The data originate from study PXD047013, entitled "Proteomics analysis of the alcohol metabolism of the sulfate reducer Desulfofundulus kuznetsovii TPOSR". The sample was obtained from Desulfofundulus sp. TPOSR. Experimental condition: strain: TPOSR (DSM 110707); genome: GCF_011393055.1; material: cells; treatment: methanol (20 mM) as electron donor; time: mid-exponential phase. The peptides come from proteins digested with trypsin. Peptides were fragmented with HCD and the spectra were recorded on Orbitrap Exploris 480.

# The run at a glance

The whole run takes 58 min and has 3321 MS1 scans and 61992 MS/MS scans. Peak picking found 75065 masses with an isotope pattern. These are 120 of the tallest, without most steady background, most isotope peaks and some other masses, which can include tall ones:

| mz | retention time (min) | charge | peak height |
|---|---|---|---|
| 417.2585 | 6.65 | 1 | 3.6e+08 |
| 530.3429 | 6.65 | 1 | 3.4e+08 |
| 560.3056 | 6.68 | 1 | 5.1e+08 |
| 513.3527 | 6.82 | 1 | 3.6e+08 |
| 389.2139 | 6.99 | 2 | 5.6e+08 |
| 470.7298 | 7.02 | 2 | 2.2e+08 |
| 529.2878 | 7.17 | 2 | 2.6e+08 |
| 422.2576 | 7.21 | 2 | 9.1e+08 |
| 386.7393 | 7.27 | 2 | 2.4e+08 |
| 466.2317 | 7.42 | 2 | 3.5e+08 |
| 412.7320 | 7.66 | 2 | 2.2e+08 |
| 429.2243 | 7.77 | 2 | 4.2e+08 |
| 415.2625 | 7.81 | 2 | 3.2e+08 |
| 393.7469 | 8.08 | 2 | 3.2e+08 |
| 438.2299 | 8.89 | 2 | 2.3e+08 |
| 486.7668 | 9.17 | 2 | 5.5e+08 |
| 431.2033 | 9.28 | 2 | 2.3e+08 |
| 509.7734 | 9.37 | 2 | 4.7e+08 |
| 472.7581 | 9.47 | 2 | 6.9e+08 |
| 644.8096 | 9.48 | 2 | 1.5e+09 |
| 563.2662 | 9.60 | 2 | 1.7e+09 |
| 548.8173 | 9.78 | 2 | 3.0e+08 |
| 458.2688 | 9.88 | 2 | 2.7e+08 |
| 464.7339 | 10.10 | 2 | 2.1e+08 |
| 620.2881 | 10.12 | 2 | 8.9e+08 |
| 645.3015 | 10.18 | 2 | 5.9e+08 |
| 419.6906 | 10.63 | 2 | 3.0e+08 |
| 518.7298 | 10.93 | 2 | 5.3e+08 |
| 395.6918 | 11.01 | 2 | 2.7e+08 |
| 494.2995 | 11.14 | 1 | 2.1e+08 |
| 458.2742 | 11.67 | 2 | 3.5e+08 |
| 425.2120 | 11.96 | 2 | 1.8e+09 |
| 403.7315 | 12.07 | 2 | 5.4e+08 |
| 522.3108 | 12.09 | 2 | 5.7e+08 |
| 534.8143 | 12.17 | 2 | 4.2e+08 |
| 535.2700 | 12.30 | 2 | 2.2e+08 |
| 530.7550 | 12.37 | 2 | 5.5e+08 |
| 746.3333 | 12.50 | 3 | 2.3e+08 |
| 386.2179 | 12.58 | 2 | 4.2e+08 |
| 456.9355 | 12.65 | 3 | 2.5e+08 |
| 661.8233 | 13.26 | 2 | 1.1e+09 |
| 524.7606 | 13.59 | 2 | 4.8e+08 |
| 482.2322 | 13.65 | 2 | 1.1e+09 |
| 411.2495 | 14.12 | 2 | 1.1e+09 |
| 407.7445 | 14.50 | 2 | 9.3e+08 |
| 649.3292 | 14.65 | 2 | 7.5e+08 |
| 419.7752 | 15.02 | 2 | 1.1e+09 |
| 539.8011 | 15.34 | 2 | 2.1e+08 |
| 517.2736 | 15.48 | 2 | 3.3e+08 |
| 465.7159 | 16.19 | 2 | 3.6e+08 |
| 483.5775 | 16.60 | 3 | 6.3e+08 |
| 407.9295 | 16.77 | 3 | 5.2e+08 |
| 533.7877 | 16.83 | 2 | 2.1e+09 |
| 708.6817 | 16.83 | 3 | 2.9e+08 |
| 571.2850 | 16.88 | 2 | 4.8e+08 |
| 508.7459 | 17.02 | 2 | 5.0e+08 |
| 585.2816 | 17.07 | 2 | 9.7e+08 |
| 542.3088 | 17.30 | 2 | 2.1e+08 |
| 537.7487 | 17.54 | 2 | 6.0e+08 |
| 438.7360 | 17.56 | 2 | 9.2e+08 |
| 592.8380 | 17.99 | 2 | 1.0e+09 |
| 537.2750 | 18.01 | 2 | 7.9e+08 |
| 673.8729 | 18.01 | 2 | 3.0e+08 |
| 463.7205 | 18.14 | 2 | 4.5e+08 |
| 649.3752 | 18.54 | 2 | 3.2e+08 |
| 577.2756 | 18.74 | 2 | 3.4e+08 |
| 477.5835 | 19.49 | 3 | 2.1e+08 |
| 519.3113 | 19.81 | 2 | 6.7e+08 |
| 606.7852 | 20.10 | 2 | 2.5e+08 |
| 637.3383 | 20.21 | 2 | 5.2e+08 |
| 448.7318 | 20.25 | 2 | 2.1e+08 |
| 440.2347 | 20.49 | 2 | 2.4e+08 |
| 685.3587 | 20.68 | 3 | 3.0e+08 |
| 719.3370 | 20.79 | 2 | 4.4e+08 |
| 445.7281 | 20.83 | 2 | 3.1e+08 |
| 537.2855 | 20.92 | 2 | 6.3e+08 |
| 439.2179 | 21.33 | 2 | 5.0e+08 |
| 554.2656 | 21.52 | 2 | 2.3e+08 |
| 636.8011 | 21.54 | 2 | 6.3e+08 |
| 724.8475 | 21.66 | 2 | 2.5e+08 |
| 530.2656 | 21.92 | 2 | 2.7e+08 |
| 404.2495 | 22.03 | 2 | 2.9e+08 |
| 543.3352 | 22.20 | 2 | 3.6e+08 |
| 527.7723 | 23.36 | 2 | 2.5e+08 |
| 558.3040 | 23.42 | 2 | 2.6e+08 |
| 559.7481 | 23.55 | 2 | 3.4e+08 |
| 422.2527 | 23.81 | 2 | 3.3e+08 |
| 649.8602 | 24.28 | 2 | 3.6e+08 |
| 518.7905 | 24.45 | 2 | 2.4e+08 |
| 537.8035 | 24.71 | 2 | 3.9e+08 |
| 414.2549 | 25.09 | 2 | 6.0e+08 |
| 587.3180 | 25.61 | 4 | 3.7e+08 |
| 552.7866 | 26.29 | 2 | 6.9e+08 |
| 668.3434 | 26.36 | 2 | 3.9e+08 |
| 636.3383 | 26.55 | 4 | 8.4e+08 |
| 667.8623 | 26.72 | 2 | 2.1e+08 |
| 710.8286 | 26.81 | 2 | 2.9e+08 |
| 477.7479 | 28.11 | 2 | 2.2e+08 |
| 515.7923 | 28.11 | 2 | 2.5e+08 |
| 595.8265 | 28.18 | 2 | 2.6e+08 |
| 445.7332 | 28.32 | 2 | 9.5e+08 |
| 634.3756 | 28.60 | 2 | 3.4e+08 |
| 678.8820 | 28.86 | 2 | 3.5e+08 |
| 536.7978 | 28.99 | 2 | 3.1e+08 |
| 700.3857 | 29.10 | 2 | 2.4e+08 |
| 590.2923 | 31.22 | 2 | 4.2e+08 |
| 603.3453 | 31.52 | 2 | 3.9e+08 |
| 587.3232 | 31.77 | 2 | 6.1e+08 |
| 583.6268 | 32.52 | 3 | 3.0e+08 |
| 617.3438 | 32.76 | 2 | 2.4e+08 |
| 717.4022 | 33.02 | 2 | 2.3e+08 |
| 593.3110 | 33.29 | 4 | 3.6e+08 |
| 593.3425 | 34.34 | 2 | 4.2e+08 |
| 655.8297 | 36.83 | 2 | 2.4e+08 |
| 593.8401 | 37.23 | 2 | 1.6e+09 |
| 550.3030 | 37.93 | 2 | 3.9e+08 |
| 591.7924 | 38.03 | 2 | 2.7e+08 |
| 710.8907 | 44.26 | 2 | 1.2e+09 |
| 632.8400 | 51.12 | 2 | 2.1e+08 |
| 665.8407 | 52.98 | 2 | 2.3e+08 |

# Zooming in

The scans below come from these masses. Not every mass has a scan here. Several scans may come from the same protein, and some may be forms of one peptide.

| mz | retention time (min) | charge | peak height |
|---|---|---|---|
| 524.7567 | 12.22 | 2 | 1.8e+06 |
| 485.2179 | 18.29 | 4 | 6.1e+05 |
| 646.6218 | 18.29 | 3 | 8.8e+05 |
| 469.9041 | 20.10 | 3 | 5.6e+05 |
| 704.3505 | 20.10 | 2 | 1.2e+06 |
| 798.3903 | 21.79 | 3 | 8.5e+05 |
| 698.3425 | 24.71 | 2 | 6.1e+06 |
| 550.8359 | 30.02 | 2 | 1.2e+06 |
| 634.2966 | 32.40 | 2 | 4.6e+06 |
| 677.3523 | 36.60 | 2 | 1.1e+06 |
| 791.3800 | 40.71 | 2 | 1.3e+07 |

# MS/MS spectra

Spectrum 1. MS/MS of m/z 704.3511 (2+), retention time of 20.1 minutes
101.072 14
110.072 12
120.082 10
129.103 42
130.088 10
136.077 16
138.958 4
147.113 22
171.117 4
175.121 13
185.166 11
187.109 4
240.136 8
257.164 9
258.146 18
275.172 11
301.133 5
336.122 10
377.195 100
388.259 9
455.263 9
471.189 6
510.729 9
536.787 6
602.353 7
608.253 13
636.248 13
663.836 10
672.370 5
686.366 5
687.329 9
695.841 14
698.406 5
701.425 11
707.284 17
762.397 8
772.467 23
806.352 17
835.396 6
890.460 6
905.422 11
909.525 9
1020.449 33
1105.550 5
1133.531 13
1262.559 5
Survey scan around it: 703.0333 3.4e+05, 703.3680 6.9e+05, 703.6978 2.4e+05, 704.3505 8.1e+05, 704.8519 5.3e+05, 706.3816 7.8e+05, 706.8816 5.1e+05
Marked peaks: {"147.113": "y1+ +K", "275.172": "y2+ +Q", "388.259": "y3+ +I", "602.353": "y5+ +VD", "701.425": "y6+ +V", "772.467": "y7+ +A", "909.525": "y8+ +H", "455.263": "y8++", "336.122": "b3+ +YGD", "636.248": "b5+ +YH", "707.284": "b6+ +A", "806.352": "b7+ +V", "905.422": "b8+ +V", "1020.449": "b9+ +D", "510.729": "b9++", "1133.531": "b10+ +I", "129.103": "y1-H2O+", "130.088": "y1-NH3+", "257.164": "y2-H2O+", "258.146": "y2-NH3+", "608.253": "a5+", "695.841": "p-NH3++", "301.133": "YH internal", "101.072": "imm Q", "110.072": "imm H", "136.077": "imm Y"}
Sequence: YGDYHAVVDIQK
Match probability: 0.99
Source protein: DUF4160 domain-containing protein (GFC01_06260, A0A6N7IPE3, Desulfofundulus thermobenzoicus)

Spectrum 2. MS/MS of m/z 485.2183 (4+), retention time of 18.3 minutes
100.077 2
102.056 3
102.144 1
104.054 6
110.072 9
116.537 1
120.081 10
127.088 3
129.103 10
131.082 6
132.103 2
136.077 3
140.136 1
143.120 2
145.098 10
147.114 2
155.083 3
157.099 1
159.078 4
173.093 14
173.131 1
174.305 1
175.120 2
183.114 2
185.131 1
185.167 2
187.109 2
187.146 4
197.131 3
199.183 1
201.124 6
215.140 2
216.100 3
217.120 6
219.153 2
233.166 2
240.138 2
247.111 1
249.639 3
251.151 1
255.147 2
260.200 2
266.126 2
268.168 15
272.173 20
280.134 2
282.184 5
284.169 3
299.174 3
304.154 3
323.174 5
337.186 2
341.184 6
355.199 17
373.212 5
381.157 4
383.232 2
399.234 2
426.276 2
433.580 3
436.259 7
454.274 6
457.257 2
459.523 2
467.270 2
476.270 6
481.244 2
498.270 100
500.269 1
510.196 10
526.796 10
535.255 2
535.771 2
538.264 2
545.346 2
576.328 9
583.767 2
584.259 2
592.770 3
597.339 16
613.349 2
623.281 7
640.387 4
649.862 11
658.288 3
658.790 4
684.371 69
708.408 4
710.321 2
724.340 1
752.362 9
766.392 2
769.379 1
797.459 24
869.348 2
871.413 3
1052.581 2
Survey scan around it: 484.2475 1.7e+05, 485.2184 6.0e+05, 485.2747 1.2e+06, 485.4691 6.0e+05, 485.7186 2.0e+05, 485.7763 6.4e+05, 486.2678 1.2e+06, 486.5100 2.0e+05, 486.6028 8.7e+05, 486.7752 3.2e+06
Marked peaks: {"147.114": "y1+ +K", "284.169": "y2+ +H", "769.379": "y6+", "535.255": "y8++ +NW", "592.770": "y9++ +D", "658.288": "y10++ +M", "266.126": "b2+ +HQ", "381.157": "b3+ +D", "510.196": "b4+ +E", "623.281": "b5+ +L", "869.348": "b7+ +MD", "129.103": "y1-H2O+", "583.767": "y9-H2O++", "584.259": "y9-NH3++", "102.056": "imm E", "104.054": "imm M", "110.072": "imm H", "136.077": "imm Y", "658.790": "y10++ M+1"}
Sequence: HQDELMDNWHNAYHK
Match probability: 0.90
Source protein: DUF4160 domain-containing protein (GFC01_06260, A0A6N7IPE3, Desulfofundulus thermobenzoicus)

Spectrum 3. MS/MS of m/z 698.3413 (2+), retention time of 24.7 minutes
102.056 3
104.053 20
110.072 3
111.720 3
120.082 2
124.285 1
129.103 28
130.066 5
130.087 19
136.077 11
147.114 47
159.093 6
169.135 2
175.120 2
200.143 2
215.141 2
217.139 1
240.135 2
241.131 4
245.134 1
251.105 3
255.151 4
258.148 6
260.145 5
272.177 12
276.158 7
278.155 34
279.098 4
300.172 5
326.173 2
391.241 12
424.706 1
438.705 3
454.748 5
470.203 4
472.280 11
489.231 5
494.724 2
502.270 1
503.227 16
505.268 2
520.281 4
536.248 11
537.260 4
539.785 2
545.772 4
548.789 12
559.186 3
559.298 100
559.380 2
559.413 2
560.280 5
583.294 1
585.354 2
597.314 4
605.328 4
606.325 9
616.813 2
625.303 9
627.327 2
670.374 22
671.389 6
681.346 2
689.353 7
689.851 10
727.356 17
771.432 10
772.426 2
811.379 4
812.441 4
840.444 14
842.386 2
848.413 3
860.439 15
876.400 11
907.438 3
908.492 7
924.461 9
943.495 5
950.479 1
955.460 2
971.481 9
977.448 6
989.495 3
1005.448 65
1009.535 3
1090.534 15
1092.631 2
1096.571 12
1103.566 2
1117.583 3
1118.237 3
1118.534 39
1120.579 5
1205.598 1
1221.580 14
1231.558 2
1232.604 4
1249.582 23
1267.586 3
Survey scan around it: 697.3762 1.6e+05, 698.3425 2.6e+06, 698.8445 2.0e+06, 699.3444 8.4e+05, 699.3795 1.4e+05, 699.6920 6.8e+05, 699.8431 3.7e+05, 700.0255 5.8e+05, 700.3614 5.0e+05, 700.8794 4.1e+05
Marked peaks: {"147.114": "y1+ +K", "278.155": "y2+ +M", "391.241": "y3+ +I", "520.281": "y4+ +E", "860.439": "y7+ +PGW", "1117.583": "y9+ +TR", "559.298": "y9++", "1232.604": "y10+ +D", "616.813": "y10++", "279.098": "b2+ +YD", "536.248": "b4+ +TR", "876.400": "b7+ +PGW", "438.705": "b7++", "1005.448": "b8+ +E", "503.227": "b8++", "1118.534": "b9+ +I", "1249.582": "b10+ +M", "129.103": "y1-H2O+", "130.087": "y1-NH3+", "260.145": "y2-H2O+", "502.270": "y4-H2O+", "1231.558": "b10-H2O+", "251.105": "a2+", "848.413": "a7+", "977.448": "a8+", "1090.534": "a9+", "1221.580": "a10+", "217.139": "IM-CO internal", "245.134": "IM internal", "470.203": "PGWE internal", "583.294": "PGWEI internal", "102.056": "imm E", "104.053": "imm M", "136.077": "imm Y", "159.093": "imm W"}
Sequence: YDTRPGWEIMK
Match probability: 0.99
Source protein: Thiosulfate reductase / polysulfide reductase chain A (SAMN02745219_00144, A0A1M6AHT1, Desulfofundulus thermosubterraneus)

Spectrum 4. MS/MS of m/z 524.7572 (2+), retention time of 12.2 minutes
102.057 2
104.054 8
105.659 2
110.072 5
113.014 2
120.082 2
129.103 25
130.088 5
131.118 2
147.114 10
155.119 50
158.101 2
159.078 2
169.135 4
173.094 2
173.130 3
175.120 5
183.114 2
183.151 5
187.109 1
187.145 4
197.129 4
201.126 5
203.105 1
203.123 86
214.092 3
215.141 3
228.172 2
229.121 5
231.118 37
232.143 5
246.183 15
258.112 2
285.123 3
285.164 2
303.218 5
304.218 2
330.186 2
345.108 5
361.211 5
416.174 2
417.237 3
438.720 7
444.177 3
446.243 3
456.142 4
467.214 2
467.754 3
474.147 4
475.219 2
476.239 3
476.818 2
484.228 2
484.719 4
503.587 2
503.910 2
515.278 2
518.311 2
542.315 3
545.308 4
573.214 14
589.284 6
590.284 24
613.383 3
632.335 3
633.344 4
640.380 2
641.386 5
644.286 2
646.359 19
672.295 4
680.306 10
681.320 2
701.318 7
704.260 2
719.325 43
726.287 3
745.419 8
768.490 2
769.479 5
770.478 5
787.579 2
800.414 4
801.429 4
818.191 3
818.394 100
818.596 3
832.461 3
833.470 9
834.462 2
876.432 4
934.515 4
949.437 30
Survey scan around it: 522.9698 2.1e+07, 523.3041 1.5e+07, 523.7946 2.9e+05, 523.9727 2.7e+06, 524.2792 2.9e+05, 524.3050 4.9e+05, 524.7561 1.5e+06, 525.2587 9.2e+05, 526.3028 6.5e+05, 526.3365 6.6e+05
Marked peaks: {"147.114": "y1+ +K", "246.183": "y2+ +V", "361.211": "y3+ +D", "476.239": "y4+ +D", "590.284": "y5+ +N", "719.325": "y6+ +E", "818.394": "y7+ +V", "949.437": "y8+ +M", "475.219": "y8++", "231.118": "b2+ +VM", "330.186": "b3+ +V", "129.103": "y1-H2O+", "130.088": "y1-NH3+", "228.172": "y2-H2O+", "701.318": "y6-H2O+", "203.123": "a2+", "201.126": "VE-CO internal", "229.121": "VE internal", "345.108": "NDD internal", "444.177": "NDDV internal", "474.147": "ENDD internal", "102.057": "imm E", "104.054": "imm M"}
Sequence: VMVENDDVK
Match probability: 0.99
Source protein: Thiosulfate reductase / polysulfide reductase chain A (SAMN02745219_00144, A0A1M6AHT1, Desulfofundulus thermosubterraneus)

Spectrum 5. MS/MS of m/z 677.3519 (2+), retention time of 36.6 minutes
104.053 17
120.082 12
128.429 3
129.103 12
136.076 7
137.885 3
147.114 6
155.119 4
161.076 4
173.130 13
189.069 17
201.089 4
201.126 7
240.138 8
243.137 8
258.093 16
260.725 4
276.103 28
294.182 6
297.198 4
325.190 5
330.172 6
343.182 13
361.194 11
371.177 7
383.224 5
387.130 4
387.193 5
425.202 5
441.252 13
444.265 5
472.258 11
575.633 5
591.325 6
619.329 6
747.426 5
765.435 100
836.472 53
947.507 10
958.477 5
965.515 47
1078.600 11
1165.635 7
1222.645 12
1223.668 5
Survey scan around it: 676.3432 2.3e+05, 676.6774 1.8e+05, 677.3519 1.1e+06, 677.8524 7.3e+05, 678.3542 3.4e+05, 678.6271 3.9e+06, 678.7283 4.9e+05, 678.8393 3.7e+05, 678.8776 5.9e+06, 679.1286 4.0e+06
Marked peaks: {"147.114": "y1+ +K", "294.182": "y2+ +F", "441.252": "y3+ +F", "765.435": "y7+", "383.224": "y7++", "836.472": "y8+ +A", "965.515": "y9+ +E", "1078.600": "y10+ +I", "1165.635": "y11+ +S", "1222.645": "y12+ +G", "189.069": "b2+ +MG", "276.103": "b3+ +S", "129.103": "y1-H2O+", "947.507": "y9-H2O+", "258.093": "b3-H2O+", "371.177": "b4-H2O+", "161.076": "a2+", "173.130": "SI-CO internal", "201.089": "EA internal", "201.126": "SI internal", "243.137": "IE internal", "325.190": "PGGL internal", "472.258": "PGGLF internal", "619.329": "PGGLFF internal", "104.053": "imm M", "120.082": "imm F"}
Sequence: MGSIEAPGGLFFK
Match probability: 0.99
Source protein: Thiosulfate reductase / polysulfide reductase chain A (SAMN02745219_00144, A0A1M6AHT1, Desulfofundulus thermosubterraneus)

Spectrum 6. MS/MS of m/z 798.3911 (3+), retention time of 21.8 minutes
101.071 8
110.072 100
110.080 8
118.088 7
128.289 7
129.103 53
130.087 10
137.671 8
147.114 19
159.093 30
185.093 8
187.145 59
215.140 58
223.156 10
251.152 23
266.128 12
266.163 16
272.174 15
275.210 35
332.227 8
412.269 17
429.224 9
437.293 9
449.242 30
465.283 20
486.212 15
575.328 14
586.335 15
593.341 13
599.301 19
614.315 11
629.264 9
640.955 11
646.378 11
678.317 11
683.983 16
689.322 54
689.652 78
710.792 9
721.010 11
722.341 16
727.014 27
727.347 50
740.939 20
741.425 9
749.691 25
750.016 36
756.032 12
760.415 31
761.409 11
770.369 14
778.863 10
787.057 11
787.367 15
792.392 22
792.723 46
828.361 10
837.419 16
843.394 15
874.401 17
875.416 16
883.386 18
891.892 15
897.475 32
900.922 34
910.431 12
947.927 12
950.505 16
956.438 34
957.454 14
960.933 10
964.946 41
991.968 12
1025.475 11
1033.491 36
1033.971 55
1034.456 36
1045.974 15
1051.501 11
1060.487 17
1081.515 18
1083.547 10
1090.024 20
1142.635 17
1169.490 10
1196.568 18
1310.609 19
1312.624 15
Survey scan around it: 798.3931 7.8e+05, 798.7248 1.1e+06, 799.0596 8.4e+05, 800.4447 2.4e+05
Marked peaks: {"147.114": "y1+ +K", "275.210": "y2+ +K", "412.269": "y3+ +H", "575.328": "y4+ +Y", "646.378": "y5+ +A", "760.415": "y6+ +N", "897.475": "y7+ +H", "449.242": "y7++", "1083.547": "y8+ +W", "599.301": "y9++ +N", "1312.624": "y10+ +D", "722.341": "y11++ +M", "778.863": "y12++ +L", "843.394": "y13++ +E", "900.922": "y14++ +D", "964.946": "y15++ +Q", "1033.491": "y16++ +H", "689.322": "y16+++", "1090.024": "y17++ +L", "727.014": "y17+++", "215.140": "b2+ +TL", "465.283": "b4+ +LH", "593.341": "b5+ +Q", "837.419": "b7+ +DE", "950.505": "b8+ +L", "1081.515": "b9+ +M", "1196.568": "b10+ +D", "1310.609": "b11+ +N", "874.401": "b14++ +WHN", "129.103": "y1-H2O+", "130.087": "y1-NH3+", "770.369": "y12-NH3++", "891.892": "y14-H2O++", "956.438": "y15-NH3++", "187.145": "a2+", "437.293": "a4+", "792.392": "p-H2O+++", "792.723": "p-NH3+++", "223.156": "LH-CO internal", "251.152": "LH internal", "266.128": "HQ internal", "266.163": "HK internal", "429.224": "YHK internal", "486.212": "HNAY internal", "101.071": "imm Q", "110.072": "imm H", "159.093": "imm W", "689.652": "y16+++ M+1", "727.347": "y17+++ M+1"}
Sequence: TLLHQDELMDNWHNAYHKK
Match probability: 0.99
Source protein: DUF4160 domain-containing protein (GFC01_06260, A0A6N7IPE3, Desulfofundulus thermobenzoicus)

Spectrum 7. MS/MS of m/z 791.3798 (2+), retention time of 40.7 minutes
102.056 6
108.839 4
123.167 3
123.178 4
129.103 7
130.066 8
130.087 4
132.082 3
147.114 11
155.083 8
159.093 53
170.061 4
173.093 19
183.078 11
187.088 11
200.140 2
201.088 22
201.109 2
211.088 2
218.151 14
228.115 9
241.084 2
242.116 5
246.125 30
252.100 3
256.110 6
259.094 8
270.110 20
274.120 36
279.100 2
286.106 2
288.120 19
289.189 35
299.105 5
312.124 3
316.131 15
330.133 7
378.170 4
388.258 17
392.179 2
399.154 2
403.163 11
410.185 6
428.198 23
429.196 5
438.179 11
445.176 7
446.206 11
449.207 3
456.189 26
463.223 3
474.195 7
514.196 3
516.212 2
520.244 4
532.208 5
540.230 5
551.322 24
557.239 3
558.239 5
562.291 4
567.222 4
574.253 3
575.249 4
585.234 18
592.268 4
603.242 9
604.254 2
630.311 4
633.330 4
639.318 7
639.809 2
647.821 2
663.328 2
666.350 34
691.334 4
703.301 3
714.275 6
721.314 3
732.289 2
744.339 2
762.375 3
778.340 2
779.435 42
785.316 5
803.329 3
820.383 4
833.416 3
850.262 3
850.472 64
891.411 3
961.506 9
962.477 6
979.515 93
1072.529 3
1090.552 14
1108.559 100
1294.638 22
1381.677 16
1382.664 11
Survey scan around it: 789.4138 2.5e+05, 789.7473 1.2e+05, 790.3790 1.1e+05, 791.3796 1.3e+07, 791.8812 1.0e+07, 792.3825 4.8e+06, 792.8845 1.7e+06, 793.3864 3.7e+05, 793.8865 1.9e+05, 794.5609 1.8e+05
Marked peaks: {"147.114": "y1+ +K", "218.151": "y2+ +A", "289.189": "y3+ +A", "388.258": "y4+ +V", "551.322": "y5+ +Y", "666.350": "y6+ +D", "779.435": "y7+ +L", "850.472": "y8+ +A", "979.515": "y9+ +E", "1108.559": "y10+ +E", "1294.638": "y11+ +W", "647.821": "y11++", "1381.677": "y12+ +S", "691.334": "y12++", "201.088": "b2+ +EA", "288.120": "b3+ +S", "603.242": "b5+ +WE", "732.289": "b6+ +E", "803.329": "b7+ +A", "129.103": "y1-H2O+", "130.087": "y1-NH3+", "200.140": "y2-H2O+", "961.506": "y9-H2O+", "1090.552": "y10-H2O+", "183.078": "b2-H2O+", "270.110": "b3-H2O+", "456.189": "b4-H2O+", "585.234": "b5-H2O+", "714.275": "b6-H2O+", "785.316": "b7-H2O+", "102.056": "a1+", "173.093": "a2+", "575.249": "a5+", "241.084": "EE-H2O internal", "246.125": "SW-CO internal", "256.110": "SW-H2O internal", "259.094": "EE internal", "274.120": "SW internal", "279.100": "DY internal", "316.131": "WE internal", "330.133": "EEA internal", "378.170": "DYV internal", "403.163": "SWE internal", "445.176": "WEE internal", "449.207": "DYVA internal", "463.223": "ALDY internal", "516.212": "WEEA internal", "532.208": "SWEE internal", "159.093": "imm W"}
Sequence: EASWEEALDYVAAK
Match probability: 0.99
Source protein: Thiosulfate reductase / polysulfide reductase chain A (SAMN02745219_00144, A0A1M6AHT1, Desulfofundulus thermosubterraneus)

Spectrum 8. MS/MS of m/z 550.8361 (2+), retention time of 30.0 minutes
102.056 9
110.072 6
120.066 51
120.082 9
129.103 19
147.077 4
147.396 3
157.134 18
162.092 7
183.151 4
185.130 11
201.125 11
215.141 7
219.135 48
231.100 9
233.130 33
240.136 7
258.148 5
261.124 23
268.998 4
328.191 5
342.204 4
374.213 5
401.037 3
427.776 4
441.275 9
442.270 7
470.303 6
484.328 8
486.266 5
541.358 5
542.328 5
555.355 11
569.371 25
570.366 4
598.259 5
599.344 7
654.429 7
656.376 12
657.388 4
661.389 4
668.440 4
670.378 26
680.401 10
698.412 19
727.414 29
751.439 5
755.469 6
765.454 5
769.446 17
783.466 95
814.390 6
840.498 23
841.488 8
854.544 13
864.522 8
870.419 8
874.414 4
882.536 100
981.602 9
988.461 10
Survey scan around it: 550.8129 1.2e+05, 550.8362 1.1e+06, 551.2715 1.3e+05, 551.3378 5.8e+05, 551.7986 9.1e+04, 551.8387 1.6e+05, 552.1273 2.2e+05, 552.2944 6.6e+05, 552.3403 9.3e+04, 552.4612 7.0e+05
Marked peaks: {"120.066": "y1+ +T", "219.135": "y2+ +V", "185.130": "b2+ +AL", "442.270": "b4+ +EK", "555.355": "b5+ +L", "670.378": "b6+ +D", "783.466": "b7+ +L", "882.536": "b8+ +V", "981.602": "b9+ +V", "102.056": "y1-H2O+", "201.125": "y2-H2O+", "765.454": "b7-H2O+", "864.522": "b8-H2O+", "157.134": "a2+", "755.469": "a7+", "854.544": "a8+", "542.328": "p-NH3++", "240.136": "EK-H2O internal", "258.148": "EK internal", "328.191": "DLV internal", "342.204": "LDL internal", "441.275": "LDLV internal", "470.303": "KLDL internal"}
Sequence: ALEKLDLVVT
Match probability: 0.99
Source protein: Thiosulfate reductase / polysulfide reductase chain A (SAMN02745219_00144, A0A1M6AHT1, Desulfofundulus thermosubterraneus)

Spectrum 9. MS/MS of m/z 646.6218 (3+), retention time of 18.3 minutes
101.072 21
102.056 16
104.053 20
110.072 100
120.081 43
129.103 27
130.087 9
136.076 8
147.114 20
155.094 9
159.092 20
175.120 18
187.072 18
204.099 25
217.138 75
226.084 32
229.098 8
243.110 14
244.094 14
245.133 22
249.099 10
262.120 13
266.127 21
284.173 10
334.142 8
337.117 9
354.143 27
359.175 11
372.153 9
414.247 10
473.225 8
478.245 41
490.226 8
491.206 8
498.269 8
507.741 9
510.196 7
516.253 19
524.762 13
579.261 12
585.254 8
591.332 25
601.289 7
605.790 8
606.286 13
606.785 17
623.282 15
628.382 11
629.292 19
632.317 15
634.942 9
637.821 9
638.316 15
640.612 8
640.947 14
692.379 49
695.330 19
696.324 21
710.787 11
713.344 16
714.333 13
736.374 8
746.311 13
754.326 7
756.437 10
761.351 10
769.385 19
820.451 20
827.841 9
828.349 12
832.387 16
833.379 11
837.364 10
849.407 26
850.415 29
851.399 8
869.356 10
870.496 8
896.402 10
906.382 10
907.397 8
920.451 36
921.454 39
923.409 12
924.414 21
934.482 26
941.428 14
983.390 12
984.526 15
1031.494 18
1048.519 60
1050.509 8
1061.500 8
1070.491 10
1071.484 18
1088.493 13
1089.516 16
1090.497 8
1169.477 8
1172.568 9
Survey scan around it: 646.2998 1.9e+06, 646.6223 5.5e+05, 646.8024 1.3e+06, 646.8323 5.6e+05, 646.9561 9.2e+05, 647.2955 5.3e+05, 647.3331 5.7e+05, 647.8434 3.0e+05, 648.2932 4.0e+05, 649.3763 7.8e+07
The same neutral mass as scan 2, at another charge and at about the same time. Recurring here: that scan's b2+, b4+, b5+, b7+, y1+, y2+ and y6+.
Marked peaks: {"147.114": "y1+ +K", "284.173": "y2+ +H", "632.317": "y5+ +NAY", "769.385": "y6+ +H", "266.127": "b2+ +HQ", "510.196": "b4+ +DE", "623.282": "b5+ +L", "754.326": "b6+ +M", "869.356": "b7+ +D", "983.390": "b8+ +N", "1169.477": "b9+ +W", "710.787": "b11++ +HN", "746.311": "b12++ +A", "827.841": "b13++ +Y", "129.103": "y1-H2O+", "130.087": "y1-NH3+", "828.349": "y13-NH3++", "249.099": "b2-NH3+", "640.612": "p-H2O+++", "640.947": "p-NH3+++", "101.072": "imm Q", "102.056": "imm E", "104.053": "imm M", "110.072": "imm H", "136.076": "imm Y", "159.092": "imm W"}
Sequence: HQDELMDNWHNAYHK
Match probability: 0.99
Source protein: DUF4160 domain-containing protein (GFC01_06260, A0A6N7IPE3, Desulfofundulus thermobenzoicus)

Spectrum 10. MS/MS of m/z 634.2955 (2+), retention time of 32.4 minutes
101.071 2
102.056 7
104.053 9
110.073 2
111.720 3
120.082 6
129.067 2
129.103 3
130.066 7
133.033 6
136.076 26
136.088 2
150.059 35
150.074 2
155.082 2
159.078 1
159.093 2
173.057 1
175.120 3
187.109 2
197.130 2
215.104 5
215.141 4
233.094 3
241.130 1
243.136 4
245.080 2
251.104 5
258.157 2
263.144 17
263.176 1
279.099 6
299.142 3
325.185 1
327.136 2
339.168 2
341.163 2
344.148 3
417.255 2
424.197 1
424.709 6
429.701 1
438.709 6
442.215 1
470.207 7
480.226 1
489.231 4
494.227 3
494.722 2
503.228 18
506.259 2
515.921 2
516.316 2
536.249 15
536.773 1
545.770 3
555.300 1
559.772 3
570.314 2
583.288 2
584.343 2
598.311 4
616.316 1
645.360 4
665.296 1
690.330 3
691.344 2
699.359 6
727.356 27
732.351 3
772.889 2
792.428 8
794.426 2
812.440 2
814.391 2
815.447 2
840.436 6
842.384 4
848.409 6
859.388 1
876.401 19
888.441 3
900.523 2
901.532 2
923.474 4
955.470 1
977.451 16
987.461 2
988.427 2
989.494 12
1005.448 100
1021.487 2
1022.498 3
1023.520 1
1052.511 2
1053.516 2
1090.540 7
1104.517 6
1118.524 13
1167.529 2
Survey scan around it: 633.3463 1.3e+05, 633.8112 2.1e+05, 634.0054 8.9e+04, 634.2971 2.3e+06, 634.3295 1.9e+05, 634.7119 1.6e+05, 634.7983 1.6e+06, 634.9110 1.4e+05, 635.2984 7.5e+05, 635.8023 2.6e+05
Compared with scan 3, this peptide measures about 128.09 Da lighter. Recurring here: that scan's b2+, b4+, b7+, b7++, b8+, b8++ and b9+. Shifted by that mass: scan 3's y2+ to 150.059 (y1+ here), y3+ to 263.144 (y2+ here), y7+ to 732.351 (y6+ here), y9+ to 989.494 (y8+ here), y10+ to 1104.517 (y9+ here).
Marked peaks: {"150.059": "y1+ +M", "263.144": "y2+ +I", "732.351": "y6+", "888.441": "y7+ +R", "989.494": "y8+ +T", "1104.517": "y9+ +D", "279.099": "b2+ +YD", "536.249": "b4+ +TR", "690.330": "b6+ +PG", "876.401": "b7+ +W", "438.709": "b7++", "1005.448": "b8+ +E", "503.228": "b8++", "1118.524": "b9+ +I", "559.772": "b9++", "859.388": "b7-NH3+", "429.701": "b7-H2O++", "988.427": "b8-NH3+", "494.227": "b8-H2O++", "494.722": "b8-NH3++", "251.104": "a2+", "848.409": "a7+", "977.451": "a8+", "1090.540": "a9+", "155.082": "PG internal", "215.141": "EI-CO internal", "243.136": "EI internal", "258.157": "TR internal", "341.163": "PGW internal", "470.207": "PGWE internal", "583.288": "PGWEI internal", "102.056": "imm E", "104.053": "imm M", "136.076": "imm Y", "159.093": "imm W"}
Sequence: YDTRPGWEIM
Match probability: 0.99
Source protein: Thiosulfate reductase / polysulfide reductase chain A (SAMN02745219_00144, A0A1M6AHT1, Desulfofundulus thermosubterraneus)

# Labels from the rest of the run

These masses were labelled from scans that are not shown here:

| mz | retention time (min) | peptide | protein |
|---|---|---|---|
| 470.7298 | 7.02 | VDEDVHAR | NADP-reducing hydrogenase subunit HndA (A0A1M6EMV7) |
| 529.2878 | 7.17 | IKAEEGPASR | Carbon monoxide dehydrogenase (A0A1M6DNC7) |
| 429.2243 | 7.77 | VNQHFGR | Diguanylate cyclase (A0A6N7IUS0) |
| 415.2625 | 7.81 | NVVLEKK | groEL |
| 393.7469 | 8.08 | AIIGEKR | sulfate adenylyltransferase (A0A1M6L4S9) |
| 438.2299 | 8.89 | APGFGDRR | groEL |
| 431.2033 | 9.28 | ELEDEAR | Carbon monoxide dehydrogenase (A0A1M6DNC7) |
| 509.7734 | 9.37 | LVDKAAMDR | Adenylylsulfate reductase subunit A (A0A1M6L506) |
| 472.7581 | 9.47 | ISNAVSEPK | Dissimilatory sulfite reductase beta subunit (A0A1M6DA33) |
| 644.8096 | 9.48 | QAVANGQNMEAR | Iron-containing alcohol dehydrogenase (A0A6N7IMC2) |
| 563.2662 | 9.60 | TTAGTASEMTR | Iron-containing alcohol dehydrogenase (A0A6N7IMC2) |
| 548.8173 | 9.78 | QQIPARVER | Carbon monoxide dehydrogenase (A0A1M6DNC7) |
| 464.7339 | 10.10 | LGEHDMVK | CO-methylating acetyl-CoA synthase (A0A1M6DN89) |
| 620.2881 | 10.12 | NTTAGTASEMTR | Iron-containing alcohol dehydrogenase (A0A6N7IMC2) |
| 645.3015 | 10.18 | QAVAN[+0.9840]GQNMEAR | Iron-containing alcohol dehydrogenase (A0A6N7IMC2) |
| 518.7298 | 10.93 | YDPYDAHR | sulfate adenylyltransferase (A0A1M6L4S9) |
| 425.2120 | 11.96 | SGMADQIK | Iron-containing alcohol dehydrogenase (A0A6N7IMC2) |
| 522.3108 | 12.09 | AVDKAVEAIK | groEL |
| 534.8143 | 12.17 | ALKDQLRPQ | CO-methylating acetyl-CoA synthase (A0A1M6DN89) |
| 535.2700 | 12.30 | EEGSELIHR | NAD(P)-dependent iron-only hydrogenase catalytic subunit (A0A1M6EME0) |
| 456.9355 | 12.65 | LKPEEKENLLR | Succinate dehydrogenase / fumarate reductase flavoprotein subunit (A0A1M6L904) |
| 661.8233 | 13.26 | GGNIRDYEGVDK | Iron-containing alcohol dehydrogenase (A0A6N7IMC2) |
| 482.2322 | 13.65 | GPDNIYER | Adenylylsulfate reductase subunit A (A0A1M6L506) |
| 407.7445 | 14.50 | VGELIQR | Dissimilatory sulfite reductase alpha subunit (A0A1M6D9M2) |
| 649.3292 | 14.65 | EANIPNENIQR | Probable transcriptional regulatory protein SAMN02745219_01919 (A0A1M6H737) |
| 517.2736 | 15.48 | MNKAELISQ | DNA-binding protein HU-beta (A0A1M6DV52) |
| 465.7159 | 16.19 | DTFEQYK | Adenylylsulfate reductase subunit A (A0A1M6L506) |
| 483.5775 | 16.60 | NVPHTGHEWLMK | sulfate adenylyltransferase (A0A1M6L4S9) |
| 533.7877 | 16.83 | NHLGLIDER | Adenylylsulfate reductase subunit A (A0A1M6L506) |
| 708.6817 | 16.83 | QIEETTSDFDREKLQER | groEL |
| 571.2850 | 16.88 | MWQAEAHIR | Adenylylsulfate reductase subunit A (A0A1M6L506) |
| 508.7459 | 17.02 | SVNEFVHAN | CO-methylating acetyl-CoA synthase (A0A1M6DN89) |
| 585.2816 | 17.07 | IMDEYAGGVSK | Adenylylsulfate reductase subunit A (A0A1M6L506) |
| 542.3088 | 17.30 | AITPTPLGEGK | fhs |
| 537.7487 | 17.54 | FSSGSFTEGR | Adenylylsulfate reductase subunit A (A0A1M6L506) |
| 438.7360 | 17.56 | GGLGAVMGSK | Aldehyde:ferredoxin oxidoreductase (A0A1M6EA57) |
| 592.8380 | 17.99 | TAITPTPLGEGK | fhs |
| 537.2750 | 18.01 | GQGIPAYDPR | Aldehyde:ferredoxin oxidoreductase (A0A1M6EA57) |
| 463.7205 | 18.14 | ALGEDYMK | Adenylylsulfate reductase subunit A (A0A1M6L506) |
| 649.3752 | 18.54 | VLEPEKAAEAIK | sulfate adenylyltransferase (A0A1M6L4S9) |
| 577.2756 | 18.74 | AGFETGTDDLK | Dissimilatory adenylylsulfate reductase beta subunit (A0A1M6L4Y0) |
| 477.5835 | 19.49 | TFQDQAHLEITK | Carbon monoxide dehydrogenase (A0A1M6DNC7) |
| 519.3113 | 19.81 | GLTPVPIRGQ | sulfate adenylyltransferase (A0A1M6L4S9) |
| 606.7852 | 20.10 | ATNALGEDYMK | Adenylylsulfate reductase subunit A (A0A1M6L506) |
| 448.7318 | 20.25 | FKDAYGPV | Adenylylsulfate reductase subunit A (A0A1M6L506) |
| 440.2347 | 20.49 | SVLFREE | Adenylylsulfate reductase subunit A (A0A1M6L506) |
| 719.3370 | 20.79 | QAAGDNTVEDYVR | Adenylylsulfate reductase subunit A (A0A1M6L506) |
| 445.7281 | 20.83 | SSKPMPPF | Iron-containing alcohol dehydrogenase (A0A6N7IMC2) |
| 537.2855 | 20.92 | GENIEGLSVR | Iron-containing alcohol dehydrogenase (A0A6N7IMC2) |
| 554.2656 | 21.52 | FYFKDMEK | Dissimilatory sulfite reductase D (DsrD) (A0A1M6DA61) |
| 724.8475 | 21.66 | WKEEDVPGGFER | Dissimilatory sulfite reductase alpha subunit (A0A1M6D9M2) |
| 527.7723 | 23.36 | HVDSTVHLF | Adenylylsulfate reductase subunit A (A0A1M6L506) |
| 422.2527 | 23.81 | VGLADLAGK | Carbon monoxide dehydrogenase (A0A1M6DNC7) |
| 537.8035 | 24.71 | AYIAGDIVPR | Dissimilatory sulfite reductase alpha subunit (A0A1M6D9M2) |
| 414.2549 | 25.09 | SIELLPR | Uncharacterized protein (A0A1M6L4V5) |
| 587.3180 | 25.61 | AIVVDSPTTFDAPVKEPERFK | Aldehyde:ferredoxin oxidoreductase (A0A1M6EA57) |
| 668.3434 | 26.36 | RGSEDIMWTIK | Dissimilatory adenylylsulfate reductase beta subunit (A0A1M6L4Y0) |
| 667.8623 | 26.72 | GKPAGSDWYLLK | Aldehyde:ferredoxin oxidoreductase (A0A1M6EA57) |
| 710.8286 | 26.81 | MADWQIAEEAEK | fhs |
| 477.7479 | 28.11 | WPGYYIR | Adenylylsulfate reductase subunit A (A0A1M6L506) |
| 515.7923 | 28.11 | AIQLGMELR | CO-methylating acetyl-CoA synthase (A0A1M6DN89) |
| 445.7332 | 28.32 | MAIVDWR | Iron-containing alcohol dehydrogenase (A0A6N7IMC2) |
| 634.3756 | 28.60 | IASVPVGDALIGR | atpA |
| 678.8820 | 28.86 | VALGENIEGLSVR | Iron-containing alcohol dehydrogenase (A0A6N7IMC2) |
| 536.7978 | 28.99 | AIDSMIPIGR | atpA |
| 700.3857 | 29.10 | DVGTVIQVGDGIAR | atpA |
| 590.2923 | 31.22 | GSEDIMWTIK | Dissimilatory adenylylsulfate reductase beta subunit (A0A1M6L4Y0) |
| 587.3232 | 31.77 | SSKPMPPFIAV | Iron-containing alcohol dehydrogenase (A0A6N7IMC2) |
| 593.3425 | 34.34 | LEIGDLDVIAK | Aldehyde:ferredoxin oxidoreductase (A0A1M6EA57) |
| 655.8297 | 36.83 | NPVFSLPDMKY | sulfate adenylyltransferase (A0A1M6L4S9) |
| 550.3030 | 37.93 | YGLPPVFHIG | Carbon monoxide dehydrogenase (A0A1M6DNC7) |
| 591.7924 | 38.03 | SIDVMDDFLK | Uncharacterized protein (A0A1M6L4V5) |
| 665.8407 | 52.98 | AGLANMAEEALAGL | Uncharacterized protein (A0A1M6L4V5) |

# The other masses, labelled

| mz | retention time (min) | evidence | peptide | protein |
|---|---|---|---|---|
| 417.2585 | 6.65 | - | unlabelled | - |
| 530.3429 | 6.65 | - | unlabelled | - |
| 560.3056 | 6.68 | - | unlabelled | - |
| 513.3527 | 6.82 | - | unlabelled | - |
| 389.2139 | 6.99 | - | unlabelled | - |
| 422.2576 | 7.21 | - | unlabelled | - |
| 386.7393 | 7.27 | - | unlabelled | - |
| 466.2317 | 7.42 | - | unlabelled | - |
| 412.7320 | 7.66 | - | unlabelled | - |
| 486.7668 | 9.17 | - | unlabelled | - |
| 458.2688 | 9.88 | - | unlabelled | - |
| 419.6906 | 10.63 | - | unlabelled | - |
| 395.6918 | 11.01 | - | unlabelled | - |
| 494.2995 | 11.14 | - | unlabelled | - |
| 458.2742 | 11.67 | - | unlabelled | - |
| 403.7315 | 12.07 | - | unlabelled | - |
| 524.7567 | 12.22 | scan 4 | VMVENDDVK | Thiosulfate reductase / polysulfide reductase chain A (A0A1M6AHT1) |
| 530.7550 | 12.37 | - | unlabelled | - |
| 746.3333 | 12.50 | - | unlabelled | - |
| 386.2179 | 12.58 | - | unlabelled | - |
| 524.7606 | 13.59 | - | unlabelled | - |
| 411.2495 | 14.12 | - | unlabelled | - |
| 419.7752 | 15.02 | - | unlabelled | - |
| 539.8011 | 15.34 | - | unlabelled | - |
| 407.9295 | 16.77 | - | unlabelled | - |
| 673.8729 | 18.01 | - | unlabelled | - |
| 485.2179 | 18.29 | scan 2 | HQDELMDNWHNAYHK | DUF4160 domain-containing protein (A0A6N7IPE3) |
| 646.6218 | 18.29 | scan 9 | HQDELMDNWHNAYHK | DUF4160 domain-containing protein (A0A6N7IPE3) |
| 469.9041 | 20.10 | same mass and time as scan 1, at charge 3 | YGDYHAVVDIQK | DUF4160 domain-containing protein (A0A6N7IPE3) |
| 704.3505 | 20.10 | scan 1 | YGDYHAVVDIQK | DUF4160 domain-containing protein (A0A6N7IPE3) |
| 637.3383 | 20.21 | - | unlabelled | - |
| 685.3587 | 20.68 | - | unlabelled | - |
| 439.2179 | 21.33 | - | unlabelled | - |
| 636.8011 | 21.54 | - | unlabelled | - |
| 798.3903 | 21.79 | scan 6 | TLLHQDELMDNWHNAYHKK | DUF4160 domain-containing protein (A0A6N7IPE3) |
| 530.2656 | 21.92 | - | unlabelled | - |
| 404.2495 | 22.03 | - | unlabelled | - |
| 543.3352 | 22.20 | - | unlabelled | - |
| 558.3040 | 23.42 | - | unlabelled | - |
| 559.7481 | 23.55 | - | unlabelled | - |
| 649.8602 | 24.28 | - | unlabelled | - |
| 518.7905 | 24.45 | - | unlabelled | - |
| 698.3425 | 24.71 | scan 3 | YDTRPGWEIMK | Thiosulfate reductase / polysulfide reductase chain A (A0A1M6AHT1) |
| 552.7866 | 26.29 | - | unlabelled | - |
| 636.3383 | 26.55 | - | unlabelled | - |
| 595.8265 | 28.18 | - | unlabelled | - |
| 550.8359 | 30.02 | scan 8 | ALEKLDLVVT | Thiosulfate reductase / polysulfide reductase chain A (A0A1M6AHT1) |
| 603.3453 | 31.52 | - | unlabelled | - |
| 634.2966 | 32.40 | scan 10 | YDTRPGWEIM | Thiosulfate reductase / polysulfide reductase chain A (A0A1M6AHT1) |
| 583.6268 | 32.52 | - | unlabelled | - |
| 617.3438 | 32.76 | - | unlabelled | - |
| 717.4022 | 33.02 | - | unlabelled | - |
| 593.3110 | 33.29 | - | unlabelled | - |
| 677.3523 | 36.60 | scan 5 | MGSIEAPGGLFFK | Thiosulfate reductase / polysulfide reductase chain A (A0A1M6AHT1) |
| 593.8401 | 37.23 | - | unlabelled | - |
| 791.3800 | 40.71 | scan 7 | EASWEEALDYVAAK | Thiosulfate reductase / polysulfide reductase chain A (A0A1M6AHT1) |
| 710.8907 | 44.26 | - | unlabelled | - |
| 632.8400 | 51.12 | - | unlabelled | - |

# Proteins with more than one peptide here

- Scans 1, 2, 6 and 9: 3 peptides of DUF4160 domain-containing protein (GFC01_06260, A0A6N7IPE3, Desulfofundulus thermobenzoicus). These scans cover residues 28-39 and 59-77 of its 86 residues.
- Scans 3, 4, 5, 7, 8 and 10: 6 peptides of Thiosulfate reductase / polysulfide reductase chain A (SAMN02745219_00144, A0A1M6AHT1, Desulfofundulus thermosubterraneus). These scans cover residues 19-27, 76-89, 314-326, 409-418 and 467-477 of its 694 residues.